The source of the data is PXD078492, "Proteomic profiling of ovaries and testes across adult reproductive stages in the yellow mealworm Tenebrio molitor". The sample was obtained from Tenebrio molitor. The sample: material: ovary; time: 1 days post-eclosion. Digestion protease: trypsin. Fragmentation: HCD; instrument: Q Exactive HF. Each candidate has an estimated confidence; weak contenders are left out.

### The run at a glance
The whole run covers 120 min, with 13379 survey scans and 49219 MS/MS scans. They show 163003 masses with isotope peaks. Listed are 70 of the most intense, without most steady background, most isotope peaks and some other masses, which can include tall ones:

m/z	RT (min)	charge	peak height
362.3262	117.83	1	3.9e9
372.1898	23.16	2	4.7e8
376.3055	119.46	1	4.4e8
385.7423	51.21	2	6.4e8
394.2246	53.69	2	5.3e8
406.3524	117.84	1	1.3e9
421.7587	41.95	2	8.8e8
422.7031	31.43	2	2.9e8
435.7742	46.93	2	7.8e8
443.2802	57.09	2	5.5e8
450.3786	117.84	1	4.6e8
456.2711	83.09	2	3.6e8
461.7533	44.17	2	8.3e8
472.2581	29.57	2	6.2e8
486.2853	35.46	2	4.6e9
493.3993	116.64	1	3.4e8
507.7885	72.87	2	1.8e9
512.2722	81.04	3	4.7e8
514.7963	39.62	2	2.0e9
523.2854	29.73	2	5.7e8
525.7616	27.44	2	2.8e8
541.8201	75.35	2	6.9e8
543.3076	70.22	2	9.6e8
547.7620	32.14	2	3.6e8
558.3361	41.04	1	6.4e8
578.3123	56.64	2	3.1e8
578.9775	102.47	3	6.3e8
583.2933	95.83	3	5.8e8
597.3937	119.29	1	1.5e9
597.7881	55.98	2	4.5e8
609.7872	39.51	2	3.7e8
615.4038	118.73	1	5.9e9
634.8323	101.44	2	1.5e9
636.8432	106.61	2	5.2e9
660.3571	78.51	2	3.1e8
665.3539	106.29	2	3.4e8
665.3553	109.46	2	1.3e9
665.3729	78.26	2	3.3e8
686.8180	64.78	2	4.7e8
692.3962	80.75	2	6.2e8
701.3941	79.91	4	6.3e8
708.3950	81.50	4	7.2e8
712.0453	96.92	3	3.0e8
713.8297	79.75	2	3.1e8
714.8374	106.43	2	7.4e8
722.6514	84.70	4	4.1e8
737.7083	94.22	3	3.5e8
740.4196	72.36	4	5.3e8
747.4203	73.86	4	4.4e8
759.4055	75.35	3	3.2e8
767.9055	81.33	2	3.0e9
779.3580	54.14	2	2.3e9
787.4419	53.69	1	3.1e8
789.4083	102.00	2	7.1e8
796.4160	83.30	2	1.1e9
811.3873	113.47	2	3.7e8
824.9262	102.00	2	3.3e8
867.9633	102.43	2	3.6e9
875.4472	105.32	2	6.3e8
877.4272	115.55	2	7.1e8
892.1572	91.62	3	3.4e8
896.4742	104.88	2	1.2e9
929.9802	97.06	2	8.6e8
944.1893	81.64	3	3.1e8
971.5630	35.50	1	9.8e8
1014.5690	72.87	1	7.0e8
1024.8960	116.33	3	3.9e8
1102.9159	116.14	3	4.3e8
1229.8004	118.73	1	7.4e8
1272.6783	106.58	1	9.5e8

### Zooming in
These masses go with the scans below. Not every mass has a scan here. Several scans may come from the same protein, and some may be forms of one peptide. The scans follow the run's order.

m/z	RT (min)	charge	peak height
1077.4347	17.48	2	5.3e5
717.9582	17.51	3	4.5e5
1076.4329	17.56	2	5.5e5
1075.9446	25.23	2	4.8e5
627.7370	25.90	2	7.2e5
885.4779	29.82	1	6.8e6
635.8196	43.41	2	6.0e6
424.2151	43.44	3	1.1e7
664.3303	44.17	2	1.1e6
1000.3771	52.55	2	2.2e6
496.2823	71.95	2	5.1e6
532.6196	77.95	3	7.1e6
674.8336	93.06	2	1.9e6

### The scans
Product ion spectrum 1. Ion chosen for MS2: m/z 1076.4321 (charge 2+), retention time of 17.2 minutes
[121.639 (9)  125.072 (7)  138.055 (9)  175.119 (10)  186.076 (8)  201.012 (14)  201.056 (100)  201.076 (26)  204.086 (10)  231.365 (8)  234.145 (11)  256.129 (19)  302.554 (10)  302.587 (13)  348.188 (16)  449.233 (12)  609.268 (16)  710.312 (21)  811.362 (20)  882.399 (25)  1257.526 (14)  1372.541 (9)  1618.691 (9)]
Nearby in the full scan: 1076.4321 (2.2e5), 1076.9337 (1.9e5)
Match: ATTC(+57.02)TGSTDC(+57.02)NTATTC(+57.02)TNSK, probability 0.90
From: a variant or close relative of Thermal hysteresis protein isoform 4-9 (Q9U748)
Peak assignments:
[121.639 (9)[n/a]  125.072 (7)[n/a]  138.055 (9)[n/a]  175.119 (10)[n/a]  186.076 (8)[n/a]  201.012 (14)[n/a]  201.056 (100)[n/a]  201.076 (26)[n/a]  204.086 (10)[n/a]  231.365 (8)[n/a]  234.145 (11)[y2]  256.129 (19)[b3-H2O]  302.554 (10)[n/a]  302.587 (13)[n/a]  348.188 (16)[y3]  449.233 (12)[y4]  609.268 (16)[y5]  710.312 (21)[y6]  811.362 (20)[y7]  882.399 (25)[y8]  1257.526 (14)[y11]  1372.541 (9)[y12]  1618.691 (9)[n/a]]

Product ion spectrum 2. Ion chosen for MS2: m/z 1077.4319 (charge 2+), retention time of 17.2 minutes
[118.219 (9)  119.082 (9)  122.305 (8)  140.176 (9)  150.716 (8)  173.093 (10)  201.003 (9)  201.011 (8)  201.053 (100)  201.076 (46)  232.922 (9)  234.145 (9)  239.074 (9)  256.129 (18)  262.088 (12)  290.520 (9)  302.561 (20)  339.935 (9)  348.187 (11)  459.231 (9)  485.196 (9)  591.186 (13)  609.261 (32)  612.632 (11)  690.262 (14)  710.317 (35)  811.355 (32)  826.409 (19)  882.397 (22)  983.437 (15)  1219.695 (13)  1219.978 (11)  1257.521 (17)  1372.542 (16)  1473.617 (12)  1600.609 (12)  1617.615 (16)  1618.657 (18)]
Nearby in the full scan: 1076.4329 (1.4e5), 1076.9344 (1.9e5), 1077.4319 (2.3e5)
Match: ATTC(+57.02)TGSTDC(+57.02)NTATTC(+57.02)TNSK via the M+2 peak, probability 0.99
From: a variant or close relative of Thermal hysteresis protein isoform 4-9 (Q9U748)
Peak assignments:
[118.219 (9)[n/a]  119.082 (9)[n/a]  122.305 (8)[n/a]  140.176 (9)[n/a]  150.716 (8)[n/a]  173.093 (10)[b2]  201.003 (9)[n/a]  201.011 (8)[n/a]  201.053 (100)[n/a]  201.076 (46)[n/a]  232.922 (9)[n/a]  234.145 (9)[y2]  239.074 (9)[n/a]  256.129 (18)[b3-H2O]  262.088 (12)[n/a]  290.520 (9)[n/a]  302.561 (20)[n/a]  339.935 (9)[n/a]  348.187 (11)[y3]  459.231 (9)[n/a]  485.196 (9)[n/a]  591.186 (13)[n/a]  609.261 (32)[y5]  612.632 (11)[n/a]  690.262 (14)[n/a]  710.317 (35)[y6]  811.355 (32)[y7]  826.409 (19)[n/a]  882.397 (22)[y8]  983.437 (15)[y9]  1219.695 (13)[n/a]  1219.978 (11)[n/a]  1257.521 (17)[y11]  1372.542 (16)[y12]  1473.617 (12)[y13]  1600.609 (12)[y15-NH3]  1617.615 (16)[n/a]  1618.657 (18)[n/a]]

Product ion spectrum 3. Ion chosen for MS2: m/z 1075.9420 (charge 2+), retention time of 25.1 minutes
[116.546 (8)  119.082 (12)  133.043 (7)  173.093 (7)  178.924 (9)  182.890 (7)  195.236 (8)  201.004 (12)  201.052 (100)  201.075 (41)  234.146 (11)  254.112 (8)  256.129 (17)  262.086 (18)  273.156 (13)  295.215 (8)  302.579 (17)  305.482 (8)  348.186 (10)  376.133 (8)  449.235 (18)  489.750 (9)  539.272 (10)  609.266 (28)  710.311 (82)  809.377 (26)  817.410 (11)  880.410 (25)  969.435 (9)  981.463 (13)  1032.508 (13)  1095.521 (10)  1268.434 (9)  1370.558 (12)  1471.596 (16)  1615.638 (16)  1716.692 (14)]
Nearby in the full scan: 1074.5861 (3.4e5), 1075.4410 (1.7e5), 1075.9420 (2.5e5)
Match: ATTC(+57.02)TGSTDC(+57.02)NTAVTC(+57.02)TNSK via the M+1 peak, probability 0.99
From: Thermal hysteresis protein isoform 4-9 (Q9U748)
Peak assignments:
[116.546 (8)[n/a]  119.082 (12)[n/a]  133.043 (7)[imm C(cam)]  173.093 (7)[b2]  178.924 (9)[n/a]  182.890 (7)[n/a]  195.236 (8)[n/a]  201.004 (12)[n/a]  201.052 (100)[n/a]  201.075 (41)[n/a]  234.146 (11)[y2]  254.112 (8)[n/a]  256.129 (17)[b3-H2O]  262.086 (18)[internal-TC(+57.02)]  273.156 (13)[n/a]  295.215 (8)[n/a]  302.579 (17)[n/a]  305.482 (8)[n/a]  348.186 (10)[y3]  376.133 (8)[n/a]  449.235 (18)[y4]  489.750 (9)[n/a]  539.272 (10)[n/a]  609.266 (28)[y5]  710.311 (82)[y6]  809.377 (26)[y7]  817.410 (11)[n/a]  880.410 (25)[y8]  969.435 (9)[n/a]  981.463 (13)[y9]  1032.508 (13)[n/a]  1095.521 (10)[y10]  1268.434 (9)[n/a]  1370.558 (12)[y12]  1471.596 (16)[y13]  1615.638 (16)[y15]  1716.692 (14)[y16]]

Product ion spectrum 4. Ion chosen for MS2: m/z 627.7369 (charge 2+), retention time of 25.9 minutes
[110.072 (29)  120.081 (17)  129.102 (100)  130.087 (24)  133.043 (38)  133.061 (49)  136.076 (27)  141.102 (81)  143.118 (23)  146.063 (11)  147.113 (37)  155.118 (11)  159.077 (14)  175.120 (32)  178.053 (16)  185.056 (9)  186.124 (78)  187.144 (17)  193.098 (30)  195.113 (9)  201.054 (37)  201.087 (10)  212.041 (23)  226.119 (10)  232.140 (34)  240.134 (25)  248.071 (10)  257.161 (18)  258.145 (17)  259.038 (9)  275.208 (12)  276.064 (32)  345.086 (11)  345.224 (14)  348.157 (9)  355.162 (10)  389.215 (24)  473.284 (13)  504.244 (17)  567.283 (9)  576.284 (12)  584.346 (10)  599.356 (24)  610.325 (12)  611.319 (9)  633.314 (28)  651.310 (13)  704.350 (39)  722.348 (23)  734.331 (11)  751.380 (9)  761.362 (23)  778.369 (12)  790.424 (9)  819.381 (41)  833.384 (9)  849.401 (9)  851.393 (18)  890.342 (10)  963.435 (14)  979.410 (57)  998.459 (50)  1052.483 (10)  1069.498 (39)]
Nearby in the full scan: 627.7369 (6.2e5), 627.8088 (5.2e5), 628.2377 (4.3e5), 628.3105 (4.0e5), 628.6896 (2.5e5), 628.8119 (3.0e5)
Match: DC(+57.02)C(+57.02)DAC(+57.02)QLGR, probability 0.99
From: EGF-like domain-containing protein (GEV33_009911, A0A8J6L7C6)
Peak assignments:
[110.072 (29)[n/a]  120.081 (17)[n/a]  129.102 (100)[n/a]  130.087 (24)[n/a]  133.043 (38)[imm C(cam)]  133.061 (49)[n/a]  136.076 (27)[n/a]  141.102 (81)[n/a]  143.118 (23)[n/a]  146.063 (11)[n/a]  147.113 (37)[n/a]  155.118 (11)[n/a]  159.077 (14)[n/a]  175.120 (32)[y1]  178.053 (16)[n/a]  185.056 (9)[n/a]  186.124 (78)[n/a]  187.144 (17)[n/a]  193.098 (30)[n/a]  195.113 (9)[n/a]  201.054 (37)[n/a]  201.087 (10)[n/a]  212.041 (23)[n/a]  226.119 (10)[n/a]  232.140 (34)[y2]  240.134 (25)[n/a]  248.071 (10)[a2]  257.161 (18)[n/a]  258.145 (17)[n/a]  259.038 (9)[n/a]  275.208 (12)[n/a]  276.064 (32)[b2]  345.086 (11)[n/a]  345.224 (14)[y3]  348.157 (9)[n/a]  355.162 (10)[n/a]  389.215 (24)[n/a]  473.284 (13)[y4]  504.244 (17)[n/a]  567.283 (9)[n/a]  576.284 (12)[n/a]  584.346 (10)[n/a]  599.356 (24)[n/a]  610.325 (12)[n/a]  611.319 (9)[n/a]  633.314 (28)[y5]  651.310 (13)[n/a]  704.350 (39)[y6]  722.348 (23)[n/a]  734.331 (11)[n/a]  751.380 (9)[n/a]  761.362 (23)[n/a]  778.369 (12)[n/a]  790.424 (9)[n/a]  819.381 (41)[y7]  833.384 (9)[n/a]  849.401 (9)[n/a]  851.393 (18)[n/a]  890.342 (10)[n/a]  963.435 (14)[n/a]  979.410 (57)[y8]  998.459 (50)[n/a]  1052.483 (10)[n/a]  1069.498 (39)[n/a]]

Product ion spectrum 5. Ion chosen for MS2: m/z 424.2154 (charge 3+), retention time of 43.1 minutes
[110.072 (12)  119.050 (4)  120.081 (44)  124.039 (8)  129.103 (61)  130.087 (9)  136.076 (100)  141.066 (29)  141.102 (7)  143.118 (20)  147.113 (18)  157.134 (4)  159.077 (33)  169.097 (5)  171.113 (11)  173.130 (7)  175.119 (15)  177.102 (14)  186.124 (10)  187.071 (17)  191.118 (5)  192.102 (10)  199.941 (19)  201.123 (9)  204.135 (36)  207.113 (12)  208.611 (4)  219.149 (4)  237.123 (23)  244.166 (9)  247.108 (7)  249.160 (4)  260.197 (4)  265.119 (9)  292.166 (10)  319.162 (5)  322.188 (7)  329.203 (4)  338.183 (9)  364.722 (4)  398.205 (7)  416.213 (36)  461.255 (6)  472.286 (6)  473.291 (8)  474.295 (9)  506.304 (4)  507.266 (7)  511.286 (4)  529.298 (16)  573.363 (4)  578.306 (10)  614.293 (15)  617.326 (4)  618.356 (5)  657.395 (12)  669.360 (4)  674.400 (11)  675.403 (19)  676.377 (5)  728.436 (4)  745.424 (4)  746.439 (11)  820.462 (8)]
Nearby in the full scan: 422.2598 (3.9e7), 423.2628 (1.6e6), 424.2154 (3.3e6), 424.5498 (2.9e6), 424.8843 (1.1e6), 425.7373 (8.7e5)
Match: GEYTYKLPDGK, probability 0.99
From: Uncharacterized protein (GEV33_010524, A0A8J6HDV0)
Peak assignments:
[110.072 (12)[n/a]  119.050 (4)[n/a]  120.081 (44)[n/a]  124.039 (8)[n/a]  129.103 (61)[y1-H2O]  130.087 (9)[y1-NH3]  136.076 (100)[imm Y]  141.066 (29)[n/a]  141.102 (7)[n/a]  143.118 (20)[n/a]  147.113 (18)[y1]  157.134 (4)[n/a]  159.077 (33)[a2]  169.097 (5)[n/a]  171.113 (11)[n/a]  173.130 (7)[n/a]  175.119 (15)[n/a]  177.102 (14)[n/a]  186.124 (10)[y2-H2O]  187.071 (17)[b2]  191.118 (5)[n/a]  192.102 (10)[n/a]  199.941 (19)[n/a]  201.123 (9)[n/a]  204.135 (36)[y2]  207.113 (12)[n/a]  208.611 (4)[y4 2+]  219.149 (4)[n/a]  237.123 (23)[n/a]  244.166 (9)[n/a]  247.108 (7)[n/a]  249.160 (4)[n/a]  260.197 (4)[n/a]  265.119 (9)[n/a]  292.166 (10)[n/a]  319.162 (5)[y3]  322.188 (7)[n/a]  329.203 (4)[y6 2+]  338.183 (9)[n/a]  364.722 (4)[n/a]  398.205 (7)[y4-H2O]  416.213 (36)[y4]  461.255 (6)[y8 2+]  472.286 (6)[n/a]  473.291 (8)[n/a]  474.295 (9)[n/a]  506.304 (4)[n/a]  507.266 (7)[n/a]  511.286 (4)[y5-H2O]  529.298 (16)[y5]  573.363 (4)[n/a]  578.306 (10)[n/a]  614.293 (15)[n/a]  617.326 (4)[n/a]  618.356 (5)[n/a]  657.395 (12)[y6]  669.360 (4)[n/a]  674.400 (11)[n/a]  675.403 (19)[n/a]  676.377 (5)[n/a]  728.436 (4)[n/a]  745.424 (4)[n/a]  746.439 (11)[n/a]  820.462 (8)[y7]]

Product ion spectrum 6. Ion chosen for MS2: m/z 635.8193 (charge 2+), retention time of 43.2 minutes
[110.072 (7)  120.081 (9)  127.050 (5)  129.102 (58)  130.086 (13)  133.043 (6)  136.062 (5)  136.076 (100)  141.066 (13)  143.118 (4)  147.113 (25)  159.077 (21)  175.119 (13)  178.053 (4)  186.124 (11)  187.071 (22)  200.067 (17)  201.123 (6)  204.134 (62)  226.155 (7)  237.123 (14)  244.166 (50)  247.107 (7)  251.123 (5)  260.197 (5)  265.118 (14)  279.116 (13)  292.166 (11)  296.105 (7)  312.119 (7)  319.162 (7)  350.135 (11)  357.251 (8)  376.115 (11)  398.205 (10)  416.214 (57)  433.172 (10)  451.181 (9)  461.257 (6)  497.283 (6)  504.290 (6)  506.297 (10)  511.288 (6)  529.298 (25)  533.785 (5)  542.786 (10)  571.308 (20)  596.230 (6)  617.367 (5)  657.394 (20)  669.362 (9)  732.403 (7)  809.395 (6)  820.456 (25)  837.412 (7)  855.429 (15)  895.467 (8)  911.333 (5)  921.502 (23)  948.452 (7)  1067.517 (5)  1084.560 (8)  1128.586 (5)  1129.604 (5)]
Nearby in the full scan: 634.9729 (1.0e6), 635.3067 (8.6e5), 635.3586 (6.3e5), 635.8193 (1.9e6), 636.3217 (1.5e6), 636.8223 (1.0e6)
Same neutral mass as scan 5, in a different charge state and at about the same time. Shared peaks include scan 5's y1, y2, y3, y4, y5, y6, y7 and y8 2+.
Match: GEYTYKLPDGK, probability 0.99
From: Uncharacterized protein (GEV33_010524, A0A8J6HDV0)
Peak assignments:
[110.072 (7)[n/a]  120.081 (9)[n/a]  127.050 (5)[n/a]  129.102 (58)[y1-H2O]  130.086 (13)[y1-NH3]  133.043 (6)[n/a]  136.062 (5)[n/a]  136.076 (100)[imm Y]  141.066 (13)[n/a]  143.118 (4)[n/a]  147.113 (25)[y1]  159.077 (21)[a2]  175.119 (13)[n/a]  178.053 (4)[n/a]  186.124 (11)[y2-H2O]  187.071 (22)[b2]  200.067 (17)[n/a]  201.123 (6)[n/a]  204.134 (62)[y2]  226.155 (7)[n/a]  237.123 (14)[internal-YT-CO]  244.166 (50)[n/a]  247.107 (7)[internal-YT-H2O]  251.123 (5)[n/a]  260.197 (5)[n/a]  265.118 (14)[internal-YT]  279.116 (13)[n/a]  292.166 (11)[internal-YK]  296.105 (7)[n/a]  312.119 (7)[n/a]  319.162 (7)[y3]  350.135 (11)[b3]  357.251 (8)[n/a]  376.115 (11)[n/a]  398.205 (10)[y4-H2O]  416.214 (57)[y4]  433.172 (10)[b4-H2O]  451.181 (9)[b4]  461.257 (6)[y8 2+]  497.283 (6)[n/a]  504.290 (6)[n/a]  506.297 (10)[internal-TYKL]  511.288 (6)[y5-H2O]  529.298 (25)[y5]  533.785 (5)[y9-H2O 2+]  542.786 (10)[y9 2+]  571.308 (20)[n/a]  596.230 (6)[b5-H2O]  617.367 (5)[n/a]  657.394 (20)[y6]  669.362 (9)[n/a]  732.403 (7)[n/a]  809.395 (6)[n/a]  820.456 (25)[y7]  837.412 (7)[b7-H2O]  855.429 (15)[b7]  895.467 (8)[n/a]  911.333 (5)[n/a]  921.502 (23)[y8]  948.452 (7)[n/a]  1067.517 (5)[n/a]  1084.560 (8)[y9]  1128.586 (5)[n/a]  1129.604 (5)[n/a]]

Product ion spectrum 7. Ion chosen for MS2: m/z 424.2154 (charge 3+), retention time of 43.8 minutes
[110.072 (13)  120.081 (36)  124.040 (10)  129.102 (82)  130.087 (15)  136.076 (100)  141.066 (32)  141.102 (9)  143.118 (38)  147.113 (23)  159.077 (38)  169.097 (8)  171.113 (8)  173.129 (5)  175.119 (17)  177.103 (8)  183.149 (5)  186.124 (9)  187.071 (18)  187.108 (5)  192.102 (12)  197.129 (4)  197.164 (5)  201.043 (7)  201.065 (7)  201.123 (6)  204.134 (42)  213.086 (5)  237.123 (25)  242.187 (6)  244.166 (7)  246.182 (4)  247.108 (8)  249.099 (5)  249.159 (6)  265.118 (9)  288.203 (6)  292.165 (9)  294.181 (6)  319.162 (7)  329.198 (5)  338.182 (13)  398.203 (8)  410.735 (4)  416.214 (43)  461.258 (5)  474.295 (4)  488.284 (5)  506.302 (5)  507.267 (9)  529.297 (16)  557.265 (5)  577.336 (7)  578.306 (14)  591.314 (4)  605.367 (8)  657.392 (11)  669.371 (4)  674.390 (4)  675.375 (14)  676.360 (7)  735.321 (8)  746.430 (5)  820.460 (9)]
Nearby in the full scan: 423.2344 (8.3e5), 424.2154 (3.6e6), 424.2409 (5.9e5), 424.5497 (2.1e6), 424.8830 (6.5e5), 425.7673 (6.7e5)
The same precursor as scan 5. The peaks in common include that scan's y2, y3, y4, y5, y6, y6 2+, y7 and y8 2+.
Match: GEYTYKLPDGK, probability 0.99
From: Uncharacterized protein (GEV33_010524, A0A8J6HDV0)
Peak assignments:
[110.072 (13)[n/a]  120.081 (36)[n/a]  124.040 (10)[n/a]  129.102 (82)[y1-H2O]  130.087 (15)[y1-NH3]  136.076 (100)[imm Y]  141.066 (32)[n/a]  141.102 (9)[n/a]  143.118 (38)[n/a]  147.113 (23)[y1]  159.077 (38)[a2]  169.097 (8)[n/a]  171.113 (8)[n/a]  173.129 (5)[n/a]  175.119 (17)[n/a]  177.103 (8)[n/a]  183.149 (5)[n/a]  186.124 (9)[y2-H2O]  187.071 (18)[b2]  187.108 (5)[y2-NH3]  192.102 (12)[n/a]  197.129 (4)[n/a]  197.164 (5)[n/a]  201.043 (7)[n/a]  201.065 (7)[n/a]  201.123 (6)[n/a]  204.134 (42)[y2]  213.086 (5)[n/a]  237.123 (25)[n/a]  242.187 (6)[n/a]  244.166 (7)[n/a]  246.182 (4)[n/a]  247.108 (8)[n/a]  249.099 (5)[n/a]  249.159 (6)[n/a]  265.118 (9)[n/a]  288.203 (6)[n/a]  292.165 (9)[n/a]  294.181 (6)[n/a]  319.162 (7)[y3]  329.198 (5)[y6 2+]  338.182 (13)[n/a]  398.203 (8)[y4-H2O]  410.735 (4)[y7 2+]  416.214 (43)[y4]  461.258 (5)[y8 2+]  474.295 (4)[n/a]  488.284 (5)[n/a]  506.302 (5)[n/a]  507.267 (9)[n/a]  529.297 (16)[y5]  557.265 (5)[n/a]  577.336 (7)[n/a]  578.306 (14)[n/a]  591.314 (4)[n/a]  605.367 (8)[n/a]  657.392 (11)[y6]  669.371 (4)[n/a]  674.390 (4)[n/a]  675.375 (14)[n/a]  676.360 (7)[n/a]  735.321 (8)[n/a]  746.430 (5)[n/a]  820.460 (9)[y7]]

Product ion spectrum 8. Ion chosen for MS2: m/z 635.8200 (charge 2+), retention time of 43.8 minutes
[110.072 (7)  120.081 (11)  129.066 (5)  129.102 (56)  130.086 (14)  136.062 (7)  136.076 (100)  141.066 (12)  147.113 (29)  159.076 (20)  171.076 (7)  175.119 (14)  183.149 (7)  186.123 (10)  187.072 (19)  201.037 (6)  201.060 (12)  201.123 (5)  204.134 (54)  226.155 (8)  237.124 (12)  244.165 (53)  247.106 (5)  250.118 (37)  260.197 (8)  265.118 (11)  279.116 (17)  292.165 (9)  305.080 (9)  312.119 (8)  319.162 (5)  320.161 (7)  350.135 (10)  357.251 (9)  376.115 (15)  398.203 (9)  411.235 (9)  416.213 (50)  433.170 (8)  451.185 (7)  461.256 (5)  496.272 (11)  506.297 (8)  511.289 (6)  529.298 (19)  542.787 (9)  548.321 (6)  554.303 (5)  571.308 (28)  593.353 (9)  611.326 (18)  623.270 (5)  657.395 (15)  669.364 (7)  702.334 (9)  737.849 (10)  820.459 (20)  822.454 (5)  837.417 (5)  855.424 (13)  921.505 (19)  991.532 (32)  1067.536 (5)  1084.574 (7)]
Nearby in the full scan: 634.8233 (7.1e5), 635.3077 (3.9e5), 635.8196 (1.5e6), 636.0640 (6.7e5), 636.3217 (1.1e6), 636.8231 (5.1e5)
Same neutral mass as scan 5, at another charge. The peaks in common include scan 5's y1, y2, y3, y4, y5, y6, y7 and y8 2+.
Match: GEYTYKLPDGK, probability 0.99
From: Uncharacterized protein (GEV33_010524, A0A8J6HDV0)
Peak assignments:
[110.072 (7)[n/a]  120.081 (11)[n/a]  129.066 (5)[n/a]  129.102 (56)[y1-H2O]  130.086 (14)[y1-NH3]  136.062 (7)[n/a]  136.076 (100)[imm Y]  141.066 (12)[n/a]  147.113 (29)[y1]  159.076 (20)[a2]  171.076 (7)[n/a]  175.119 (14)[n/a]  183.149 (7)[n/a]  186.123 (10)[y2-H2O]  187.072 (19)[b2]  201.037 (6)[n/a]  201.060 (12)[n/a]  201.123 (5)[n/a]  204.134 (54)[y2]  226.155 (8)[n/a]  237.124 (12)[internal-YT-CO]  244.165 (53)[n/a]  247.106 (5)[internal-YT-H2O]  250.118 (37)[n/a]  260.197 (8)[n/a]  265.118 (11)[internal-YT]  279.116 (17)[n/a]  292.165 (9)[internal-YK]  305.080 (9)[n/a]  312.119 (8)[n/a]  319.162 (5)[y3]  320.161 (7)[n/a]  350.135 (10)[b3]  357.251 (9)[n/a]  376.115 (15)[n/a]  398.203 (9)[y4-H2O]  411.235 (9)[n/a]  416.213 (50)[y4]  433.170 (8)[b4-H2O]  451.185 (7)[b4]  461.256 (5)[y8 2+]  496.272 (11)[n/a]  506.297 (8)[internal-TYKL]  511.289 (6)[y5-H2O]  529.298 (19)[y5]  542.787 (9)[y9 2+]  548.321 (6)[n/a]  554.303 (5)[n/a]  571.308 (28)[n/a]  593.353 (9)[n/a]  611.326 (18)[n/a]  623.270 (5)[n/a]  657.395 (15)[y6]  669.364 (7)[n/a]  702.334 (9)[n/a]  737.849 (10)[n/a]  820.459 (20)[y7]  822.454 (5)[n/a]  837.417 (5)[b7-H2O]  855.424 (13)[b7]  921.505 (19)[y8]  991.532 (32)[n/a]  1067.536 (5)[y9-NH3]  1084.574 (7)[y9]]

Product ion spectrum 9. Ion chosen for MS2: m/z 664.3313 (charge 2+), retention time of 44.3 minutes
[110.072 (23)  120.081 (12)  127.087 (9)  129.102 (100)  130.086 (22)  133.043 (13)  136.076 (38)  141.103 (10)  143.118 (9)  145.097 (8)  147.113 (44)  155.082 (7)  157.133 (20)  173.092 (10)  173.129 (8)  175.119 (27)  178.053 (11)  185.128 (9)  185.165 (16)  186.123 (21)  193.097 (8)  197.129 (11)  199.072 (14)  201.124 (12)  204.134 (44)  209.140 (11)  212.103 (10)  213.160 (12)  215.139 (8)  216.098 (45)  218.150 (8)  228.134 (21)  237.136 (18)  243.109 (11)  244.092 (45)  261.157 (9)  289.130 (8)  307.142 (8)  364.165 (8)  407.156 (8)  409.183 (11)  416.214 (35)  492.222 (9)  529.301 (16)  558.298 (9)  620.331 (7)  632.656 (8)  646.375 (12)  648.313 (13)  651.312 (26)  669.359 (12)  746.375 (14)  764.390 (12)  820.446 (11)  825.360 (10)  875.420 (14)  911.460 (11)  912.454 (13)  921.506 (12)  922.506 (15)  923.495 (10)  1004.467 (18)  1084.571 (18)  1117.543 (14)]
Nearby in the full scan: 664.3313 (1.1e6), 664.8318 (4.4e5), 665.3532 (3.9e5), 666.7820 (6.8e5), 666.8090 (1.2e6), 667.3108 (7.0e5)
Against scan 8, this peptide measures about 57.02 Da heavier. The peaks in common include that scan's y1, y2, y4, y5, y7, y8 and y9. Shifted by that mass: scan 8's b2 to 244.092, b3 to 407.156, b7 to 912.454.
Match: (+57.02)-GEYTYKLPDGK, probability 0.60; GE(+57.02)YTYKLPDGK, probability 0.15
Too few site-determining ions to place the modification firmly.
From: Uncharacterized protein (GEV33_010524, A0A8J6HDV0), if the peptide is right
Peak assignments (top candidate):
[110.072 (23)[n/a]  120.081 (12)[n/a]  127.087 (9)[n/a]  129.102 (100)[y1-H2O]  130.086 (22)[y1-NH3]  133.043 (13)[n/a]  136.076 (38)[imm Y]  141.103 (10)[n/a]  143.118 (9)[n/a]  145.097 (8)[n/a]  147.113 (44)[y1]  155.082 (7)[n/a]  157.133 (20)[n/a]  173.092 (10)[n/a]  173.129 (8)[n/a]  175.119 (27)[n/a]  178.053 (11)[n/a]  185.128 (9)[n/a]  185.165 (16)[n/a]  186.123 (21)[y2-H2O]  193.097 (8)[n/a]  197.129 (11)[n/a]  199.072 (14)[n/a]  201.124 (12)[n/a]  204.134 (44)[y2]  209.140 (11)[n/a]  212.103 (10)[n/a]  213.160 (12)[n/a]  215.139 (8)[n/a]  216.098 (45)[a2]  218.150 (8)[n/a]  228.134 (21)[n/a]  237.136 (18)[n/a]  243.109 (11)[n/a]  244.092 (45)[b2]  261.157 (9)[n/a]  289.130 (8)[n/a]  307.142 (8)[n/a]  364.165 (8)[n/a]  407.156 (8)[b3]  409.183 (11)[n/a]  416.214 (35)[y4]  492.222 (9)[n/a]  529.301 (16)[y5]  558.298 (9)[n/a]  620.331 (7)[n/a]  632.656 (8)[n/a]  646.375 (12)[n/a]  648.313 (13)[n/a]  651.312 (26)[n/a]  669.359 (12)[n/a]  746.375 (14)[n/a]  764.390 (12)[n/a]  820.446 (11)[y7]  825.360 (10)[n/a]  875.420 (14)[n/a]  911.460 (11)[n/a]  912.454 (13)[b7]  921.506 (12)[y8]  922.506 (15)[n/a]  923.495 (10)[n/a]  1004.467 (18)[n/a]  1084.571 (18)[y9]  1117.543 (14)[n/a]]

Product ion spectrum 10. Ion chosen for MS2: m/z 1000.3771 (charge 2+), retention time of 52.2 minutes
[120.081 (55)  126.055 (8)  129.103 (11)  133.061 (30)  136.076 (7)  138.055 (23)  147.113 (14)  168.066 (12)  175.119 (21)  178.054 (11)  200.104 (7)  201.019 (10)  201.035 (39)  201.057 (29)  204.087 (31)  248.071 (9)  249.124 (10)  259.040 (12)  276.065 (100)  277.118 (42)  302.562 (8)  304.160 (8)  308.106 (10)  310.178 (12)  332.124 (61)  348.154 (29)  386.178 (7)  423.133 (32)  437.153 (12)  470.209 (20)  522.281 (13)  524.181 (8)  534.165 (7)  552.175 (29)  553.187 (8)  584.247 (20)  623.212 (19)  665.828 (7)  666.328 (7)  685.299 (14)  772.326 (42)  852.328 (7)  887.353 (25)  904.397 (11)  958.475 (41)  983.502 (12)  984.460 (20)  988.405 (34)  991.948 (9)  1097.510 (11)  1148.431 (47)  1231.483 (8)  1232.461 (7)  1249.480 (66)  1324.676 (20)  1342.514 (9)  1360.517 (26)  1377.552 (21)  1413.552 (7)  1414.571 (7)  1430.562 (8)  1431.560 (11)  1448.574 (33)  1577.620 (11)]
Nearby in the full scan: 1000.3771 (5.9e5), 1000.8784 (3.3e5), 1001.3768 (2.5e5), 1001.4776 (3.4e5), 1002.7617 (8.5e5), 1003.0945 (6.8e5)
Match: DC(+57.02)FEAQTC(+57.02)TDSTNC(+57.02)YK, probability 0.99
From: Thermal hysteresis protein isoform 4-9 (Q9U748)
Peak assignments:
[120.081 (55)[imm F]  126.055 (8)[n/a]  129.103 (11)[y1-H2O]  133.061 (30)[n/a]  136.076 (7)[imm Y]  138.055 (23)[n/a]  147.113 (14)[y1]  168.066 (12)[n/a]  175.119 (21)[n/a]  178.054 (11)[n/a]  200.104 (7)[internal-AQ]  201.019 (10)[n/a]  201.035 (39)[n/a]  201.057 (29)[n/a]  204.087 (31)[n/a]  248.071 (9)[a2]  249.124 (10)[internal-FE-CO]  259.040 (12)[n/a]  276.065 (100)[b2]  277.118 (42)[internal-FE]  302.562 (8)[n/a]  304.160 (8)[n/a]  308.106 (10)[internal-C(+57.02)F]  310.178 (12)[y2]  332.124 (61)[n/a]  348.154 (29)[internal-FEA]  386.178 (7)[n/a]  423.133 (32)[b3]  437.153 (12)[n/a]  470.209 (20)[y3]  522.281 (13)[n/a]  524.181 (8)[a4]  534.165 (7)[b4-H2O]  552.175 (29)[b4]  553.187 (8)[n/a]  584.247 (20)[y4]  623.212 (19)[b5]  665.828 (7)[n/a]  666.328 (7)[n/a]  685.299 (14)[y5]  772.326 (42)[y6]  852.328 (7)[b7]  887.353 (25)[y7]  904.397 (11)[n/a]  958.475 (41)[n/a]  983.502 (12)[n/a]  984.460 (20)[n/a]  988.405 (34)[y8]  991.948 (9)[n/a]  1097.510 (11)[n/a]  1148.431 (47)[y9]  1231.483 (8)[y10-H2O]  1232.461 (7)[y10-NH3]  1249.480 (66)[y10]  1324.676 (20)[n/a]  1342.514 (9)[n/a]  1360.517 (26)[y11-NH3]  1377.552 (21)[y11]  1413.552 (7)[n/a]  1414.571 (7)[n/a]  1430.562 (8)[y12-H2O]  1431.560 (11)[y12-NH3]  1448.574 (33)[y12]  1577.620 (11)[y13]]

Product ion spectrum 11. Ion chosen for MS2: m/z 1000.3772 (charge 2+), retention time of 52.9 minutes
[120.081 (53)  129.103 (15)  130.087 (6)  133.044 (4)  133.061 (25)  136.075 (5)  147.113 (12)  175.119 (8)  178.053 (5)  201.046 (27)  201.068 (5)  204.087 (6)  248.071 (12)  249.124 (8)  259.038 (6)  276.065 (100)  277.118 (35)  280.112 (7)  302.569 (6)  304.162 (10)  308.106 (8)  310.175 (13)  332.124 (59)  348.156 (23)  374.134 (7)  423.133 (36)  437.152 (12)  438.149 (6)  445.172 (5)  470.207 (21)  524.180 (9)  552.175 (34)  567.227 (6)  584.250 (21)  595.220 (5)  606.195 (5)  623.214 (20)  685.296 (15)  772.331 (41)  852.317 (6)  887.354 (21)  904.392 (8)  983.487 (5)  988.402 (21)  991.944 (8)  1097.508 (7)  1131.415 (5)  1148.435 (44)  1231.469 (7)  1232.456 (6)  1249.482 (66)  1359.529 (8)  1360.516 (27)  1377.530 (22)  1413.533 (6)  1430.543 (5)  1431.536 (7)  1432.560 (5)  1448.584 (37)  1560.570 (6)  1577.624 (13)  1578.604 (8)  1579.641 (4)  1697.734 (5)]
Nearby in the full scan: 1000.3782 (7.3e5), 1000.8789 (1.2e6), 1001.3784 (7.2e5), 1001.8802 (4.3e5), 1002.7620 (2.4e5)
Same precursor as scan 10. Recurring here: that scan's y6, y7, y8, y9, y10, y11, y12 and y13.
Match: DC(+57.02)FEAQTC(+57.02)TDSTNC(+57.02)YK, probability 0.99
From: Thermal hysteresis protein isoform 4-9 (Q9U748)
Peak assignments:
[120.081 (53)[imm F]  129.103 (15)[y1-H2O]  130.087 (6)[y1-NH3]  133.044 (4)[imm C(cam)]  133.061 (25)[n/a]  136.075 (5)[imm Y]  147.113 (12)[y1]  175.119 (8)[n/a]  178.053 (5)[n/a]  201.046 (27)[n/a]  201.068 (5)[n/a]  204.087 (6)[n/a]  248.071 (12)[a2]  249.124 (8)[internal-FE-CO]  259.038 (6)[n/a]  276.065 (100)[b2]  277.118 (35)[internal-FE]  280.112 (7)[internal-C(+57.02)F-CO]  302.569 (6)[n/a]  304.162 (10)[n/a]  308.106 (8)[internal-C(+57.02)F]  310.175 (13)[y2]  332.124 (59)[n/a]  348.156 (23)[internal-FEA]  374.134 (7)[n/a]  423.133 (36)[b3]  437.152 (12)[internal-C(+57.02)FE]  438.149 (6)[n/a]  445.172 (5)[n/a]  470.207 (21)[y3]  524.180 (9)[a4]  552.175 (34)[b4]  567.227 (6)[y4-NH3]  584.250 (21)[y4]  595.220 (5)[a5]  606.195 (5)[n/a]  623.214 (20)[b5]  685.296 (15)[y5]  772.331 (41)[y6]  852.317 (6)[b7]  887.354 (21)[y7]  904.392 (8)[n/a]  983.487 (5)[n/a]  988.402 (21)[y8]  991.944 (8)[n/a]  1097.508 (7)[n/a]  1131.415 (5)[y9-NH3]  1148.435 (44)[y9]  1231.469 (7)[y10-H2O]  1232.456 (6)[y10-NH3]  1249.482 (66)[y10]  1359.529 (8)[y11-H2O]  1360.516 (27)[y11-NH3]  1377.530 (22)[y11]  1413.533 (6)[n/a]  1430.543 (5)[n/a]  1431.536 (7)[y12-NH3]  1432.560 (5)[n/a]  1448.584 (37)[y12]  1560.570 (6)[n/a]  1577.624 (13)[y13]  1578.604 (8)[n/a]  1579.641 (4)[n/a]  1697.734 (5)[n/a]]

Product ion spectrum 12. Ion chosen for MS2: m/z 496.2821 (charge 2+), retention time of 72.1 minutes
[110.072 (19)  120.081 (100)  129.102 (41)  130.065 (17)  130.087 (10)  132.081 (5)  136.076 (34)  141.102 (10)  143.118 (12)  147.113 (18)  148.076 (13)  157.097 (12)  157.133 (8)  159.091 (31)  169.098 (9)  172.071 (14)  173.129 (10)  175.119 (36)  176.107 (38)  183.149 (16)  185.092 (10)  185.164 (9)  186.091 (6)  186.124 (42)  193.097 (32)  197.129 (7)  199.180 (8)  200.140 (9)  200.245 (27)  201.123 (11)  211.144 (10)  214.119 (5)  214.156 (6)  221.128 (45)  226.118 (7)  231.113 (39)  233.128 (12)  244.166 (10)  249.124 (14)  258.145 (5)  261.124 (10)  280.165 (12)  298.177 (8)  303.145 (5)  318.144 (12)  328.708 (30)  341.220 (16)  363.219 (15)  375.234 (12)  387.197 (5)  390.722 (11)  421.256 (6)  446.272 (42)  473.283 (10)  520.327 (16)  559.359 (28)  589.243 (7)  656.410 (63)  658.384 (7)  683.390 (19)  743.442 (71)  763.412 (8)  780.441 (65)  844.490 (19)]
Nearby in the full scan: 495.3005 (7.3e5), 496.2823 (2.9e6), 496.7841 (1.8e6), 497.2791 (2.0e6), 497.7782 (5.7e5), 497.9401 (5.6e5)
Match: FTSPLASIR, probability 0.99
From: Uncharacterized protein (GEV33_011452, A0A8J6HAZ4)
Peak assignments:
[110.072 (19)[n/a]  120.081 (100)[imm F]  129.102 (41)[n/a]  130.065 (17)[n/a]  130.087 (10)[n/a]  132.081 (5)[n/a]  136.076 (34)[n/a]  141.102 (10)[n/a]  143.118 (12)[n/a]  147.113 (18)[n/a]  148.076 (13)[n/a]  157.097 (12)[internal-SP-CO]  157.133 (8)[n/a]  159.091 (31)[n/a]  169.098 (9)[n/a]  172.071 (14)[n/a]  173.129 (10)[internal-SI-CO]  175.119 (36)[y1]  176.107 (38)[n/a]  183.149 (16)[internal-PL-CO]  185.092 (10)[internal-SP]  185.164 (9)[n/a]  186.091 (6)[n/a]  186.124 (42)[n/a]  193.097 (32)[n/a]  197.129 (7)[n/a]  199.180 (8)[n/a]  200.140 (9)[n/a]  200.245 (27)[n/a]  201.123 (11)[internal-SI]  211.144 (10)[internal-PL]  214.119 (5)[n/a]  214.156 (6)[n/a]  221.128 (45)[a2]  226.118 (7)[n/a]  231.113 (39)[b2-H2O]  233.128 (12)[n/a]  244.166 (10)[n/a]  249.124 (14)[b2]  258.145 (5)[n/a]  261.124 (10)[n/a]  280.165 (12)[internal-SPL-H2O]  298.177 (8)[internal-SPL]  303.145 (5)[n/a]  318.144 (12)[b3-H2O]  328.708 (30)[y6 2+]  341.220 (16)[n/a]  363.219 (15)[y7-H2O 2+]  375.234 (12)[y3]  387.197 (5)[n/a]  390.722 (11)[n/a]  421.256 (6)[n/a]  446.272 (42)[y4]  473.283 (10)[n/a]  520.327 (16)[n/a]  559.359 (28)[y5]  589.243 (7)[n/a]  656.410 (63)[y6]  658.384 (7)[n/a]  683.390 (19)[n/a]  743.442 (71)[y7]  763.412 (8)[n/a]  780.441 (65)[n/a]  844.490 (19)[y8]]

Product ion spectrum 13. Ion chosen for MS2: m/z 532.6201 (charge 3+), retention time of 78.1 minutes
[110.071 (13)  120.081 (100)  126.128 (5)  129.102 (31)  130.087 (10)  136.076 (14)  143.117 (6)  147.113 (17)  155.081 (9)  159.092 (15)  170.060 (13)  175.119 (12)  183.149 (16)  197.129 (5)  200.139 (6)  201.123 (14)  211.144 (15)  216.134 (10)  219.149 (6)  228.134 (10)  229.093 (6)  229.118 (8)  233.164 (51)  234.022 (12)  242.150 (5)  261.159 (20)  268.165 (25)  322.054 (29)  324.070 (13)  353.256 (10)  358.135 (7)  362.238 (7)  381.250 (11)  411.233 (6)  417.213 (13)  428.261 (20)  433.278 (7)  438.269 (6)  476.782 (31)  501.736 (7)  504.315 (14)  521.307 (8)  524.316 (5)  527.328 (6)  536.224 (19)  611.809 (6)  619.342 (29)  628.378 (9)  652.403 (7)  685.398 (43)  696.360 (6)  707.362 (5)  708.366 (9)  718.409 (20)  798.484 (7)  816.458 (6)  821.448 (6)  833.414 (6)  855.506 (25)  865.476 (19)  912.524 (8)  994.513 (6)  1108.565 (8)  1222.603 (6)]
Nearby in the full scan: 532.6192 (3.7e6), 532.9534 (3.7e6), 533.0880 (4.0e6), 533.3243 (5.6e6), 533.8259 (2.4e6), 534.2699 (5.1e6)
Match: unassigned

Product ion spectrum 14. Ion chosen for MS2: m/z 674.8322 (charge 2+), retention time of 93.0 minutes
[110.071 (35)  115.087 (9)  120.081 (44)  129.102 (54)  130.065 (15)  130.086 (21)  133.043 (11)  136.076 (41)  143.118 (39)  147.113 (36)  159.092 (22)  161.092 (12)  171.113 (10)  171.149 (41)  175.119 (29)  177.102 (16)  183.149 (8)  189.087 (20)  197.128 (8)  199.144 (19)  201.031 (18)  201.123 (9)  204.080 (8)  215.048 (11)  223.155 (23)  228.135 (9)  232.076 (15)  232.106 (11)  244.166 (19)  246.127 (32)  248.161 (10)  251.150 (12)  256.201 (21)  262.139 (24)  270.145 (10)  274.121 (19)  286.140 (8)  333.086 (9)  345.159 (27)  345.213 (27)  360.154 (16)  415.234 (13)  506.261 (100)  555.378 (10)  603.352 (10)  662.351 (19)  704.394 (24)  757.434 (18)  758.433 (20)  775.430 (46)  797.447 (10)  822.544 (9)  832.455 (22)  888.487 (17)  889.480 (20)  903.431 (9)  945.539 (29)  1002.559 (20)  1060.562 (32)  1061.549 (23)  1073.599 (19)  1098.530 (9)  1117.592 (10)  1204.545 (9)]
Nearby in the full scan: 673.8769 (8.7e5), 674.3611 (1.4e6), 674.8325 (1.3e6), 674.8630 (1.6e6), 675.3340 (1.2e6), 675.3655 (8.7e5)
Match: AC(+57.02)DGLGLGVPFDK, probability 0.99
From: EGF-like domain-containing protein (GEV33_009911, A0A8J6L7C6)
Peak assignments:
[110.071 (35)[n/a]  115.087 (9)[n/a]  120.081 (44)[imm F]  129.102 (54)[y1-H2O]  130.065 (15)[n/a]  130.086 (21)[y1-NH3]  133.043 (11)[imm C(cam)]  136.076 (41)[n/a]  143.118 (39)[n/a]  147.113 (36)[y1]  159.092 (22)[n/a]  161.092 (12)[n/a]  171.113 (10)[n/a]  171.149 (41)[n/a]  175.119 (29)[n/a]  177.102 (16)[n/a]  183.149 (8)[n/a]  189.087 (20)[n/a]  197.128 (8)[n/a]  199.144 (19)[n/a]  201.031 (18)[n/a]  201.123 (9)[n/a]  204.080 (8)[a2]  215.048 (11)[n/a]  223.155 (23)[n/a]  228.135 (9)[internal-GLG]  232.076 (15)[b2]  232.106 (11)[n/a]  244.166 (19)[n/a]  246.127 (32)[n/a]  248.161 (10)[n/a]  251.150 (12)[n/a]  256.201 (21)[n/a]  262.139 (24)[y2]  270.145 (10)[n/a]  274.121 (19)[n/a]  286.140 (8)[internal-DGL]  333.086 (9)[internal-C(+57.02)DG]  345.159 (27)[n/a]  345.213 (27)[n/a]  360.154 (16)[internal-PFD]  415.234 (13)[n/a]  506.261 (100)[y4]  555.378 (10)[n/a]  603.352 (10)[n/a]  662.351 (19)[y6]  704.394 (24)[n/a]  757.434 (18)[n/a]  758.433 (20)[n/a]  775.430 (46)[y7]  797.447 (10)[n/a]  822.544 (9)[n/a]  832.455 (22)[y8]  888.487 (17)[n/a]  889.480 (20)[n/a]  903.431 (9)[n/a]  945.539 (29)[y9]  1002.559 (20)[y10]  1060.562 (32)[n/a]  1061.549 (23)[n/a]  1073.599 (19)[n/a]  1098.530 (9)[n/a]  1117.592 (10)[y11]  1204.545 (9)[n/a]]

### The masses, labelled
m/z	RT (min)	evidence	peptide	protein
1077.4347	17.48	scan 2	ATTC(+57.02)TGSTDC(+57.02)NTATTC(+57.02)TNSK via the M+2 peak	a variant or close relative of Thermal hysteresis protein isoform 4-9 (Q9U748)
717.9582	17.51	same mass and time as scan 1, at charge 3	ATTC(+57.02)TGSTDC(+57.02)NTATTC(+57.02)TNSK	a variant or close relative of Thermal hysteresis protein isoform 4-9 (Q9U748)
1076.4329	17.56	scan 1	ATTC(+57.02)TGSTDC(+57.02)NTATTC(+57.02)TNSK	a variant or close relative of Thermal hysteresis protein isoform 4-9 (Q9U748)
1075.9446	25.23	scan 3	ATTC(+57.02)TGSTDC(+57.02)NTAVTC(+57.02)TNSK via the M+1 peak	Thermal hysteresis protein isoform 4-9 (Q9U748)
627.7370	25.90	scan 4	DC(+57.02)C(+57.02)DAC(+57.02)QLGR	EGF-like domain-containing protein (A0A8J6L7C6)
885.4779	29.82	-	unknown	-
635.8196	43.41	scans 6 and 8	GEYTYKLPDGK	Uncharacterized protein (A0A8J6HDV0)
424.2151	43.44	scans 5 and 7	GEYTYKLPDGK	Uncharacterized protein (A0A8J6HDV0)
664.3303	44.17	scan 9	(+57.02)-GEYTYKLPDGK (uncertain)	Uncharacterized protein (A0A8J6HDV0), if the peptide is right
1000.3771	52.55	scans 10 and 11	DC(+57.02)FEAQTC(+57.02)TDSTNC(+57.02)YK	Thermal hysteresis protein isoform 4-9 (Q9U748)
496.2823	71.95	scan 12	FTSPLASIR	Uncharacterized protein (A0A8J6HAZ4)
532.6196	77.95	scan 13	unknown	-
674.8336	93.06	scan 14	AC(+57.02)DGLGLGVPFDK	EGF-like domain-containing protein (A0A8J6L7C6)

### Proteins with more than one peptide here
- Scans 1, 2, 3, 10 and 11: 3 peptides of Thermal hysteresis protein isoform 4-9 (Q9U748) or of its close relatives.
- Scans 4 and 14: 2 peptides of EGF-like domain-containing protein (GEV33_009911, A0A8J6L7C6). These scans cover residues 35-44 and 52-64 of its 1189 residues.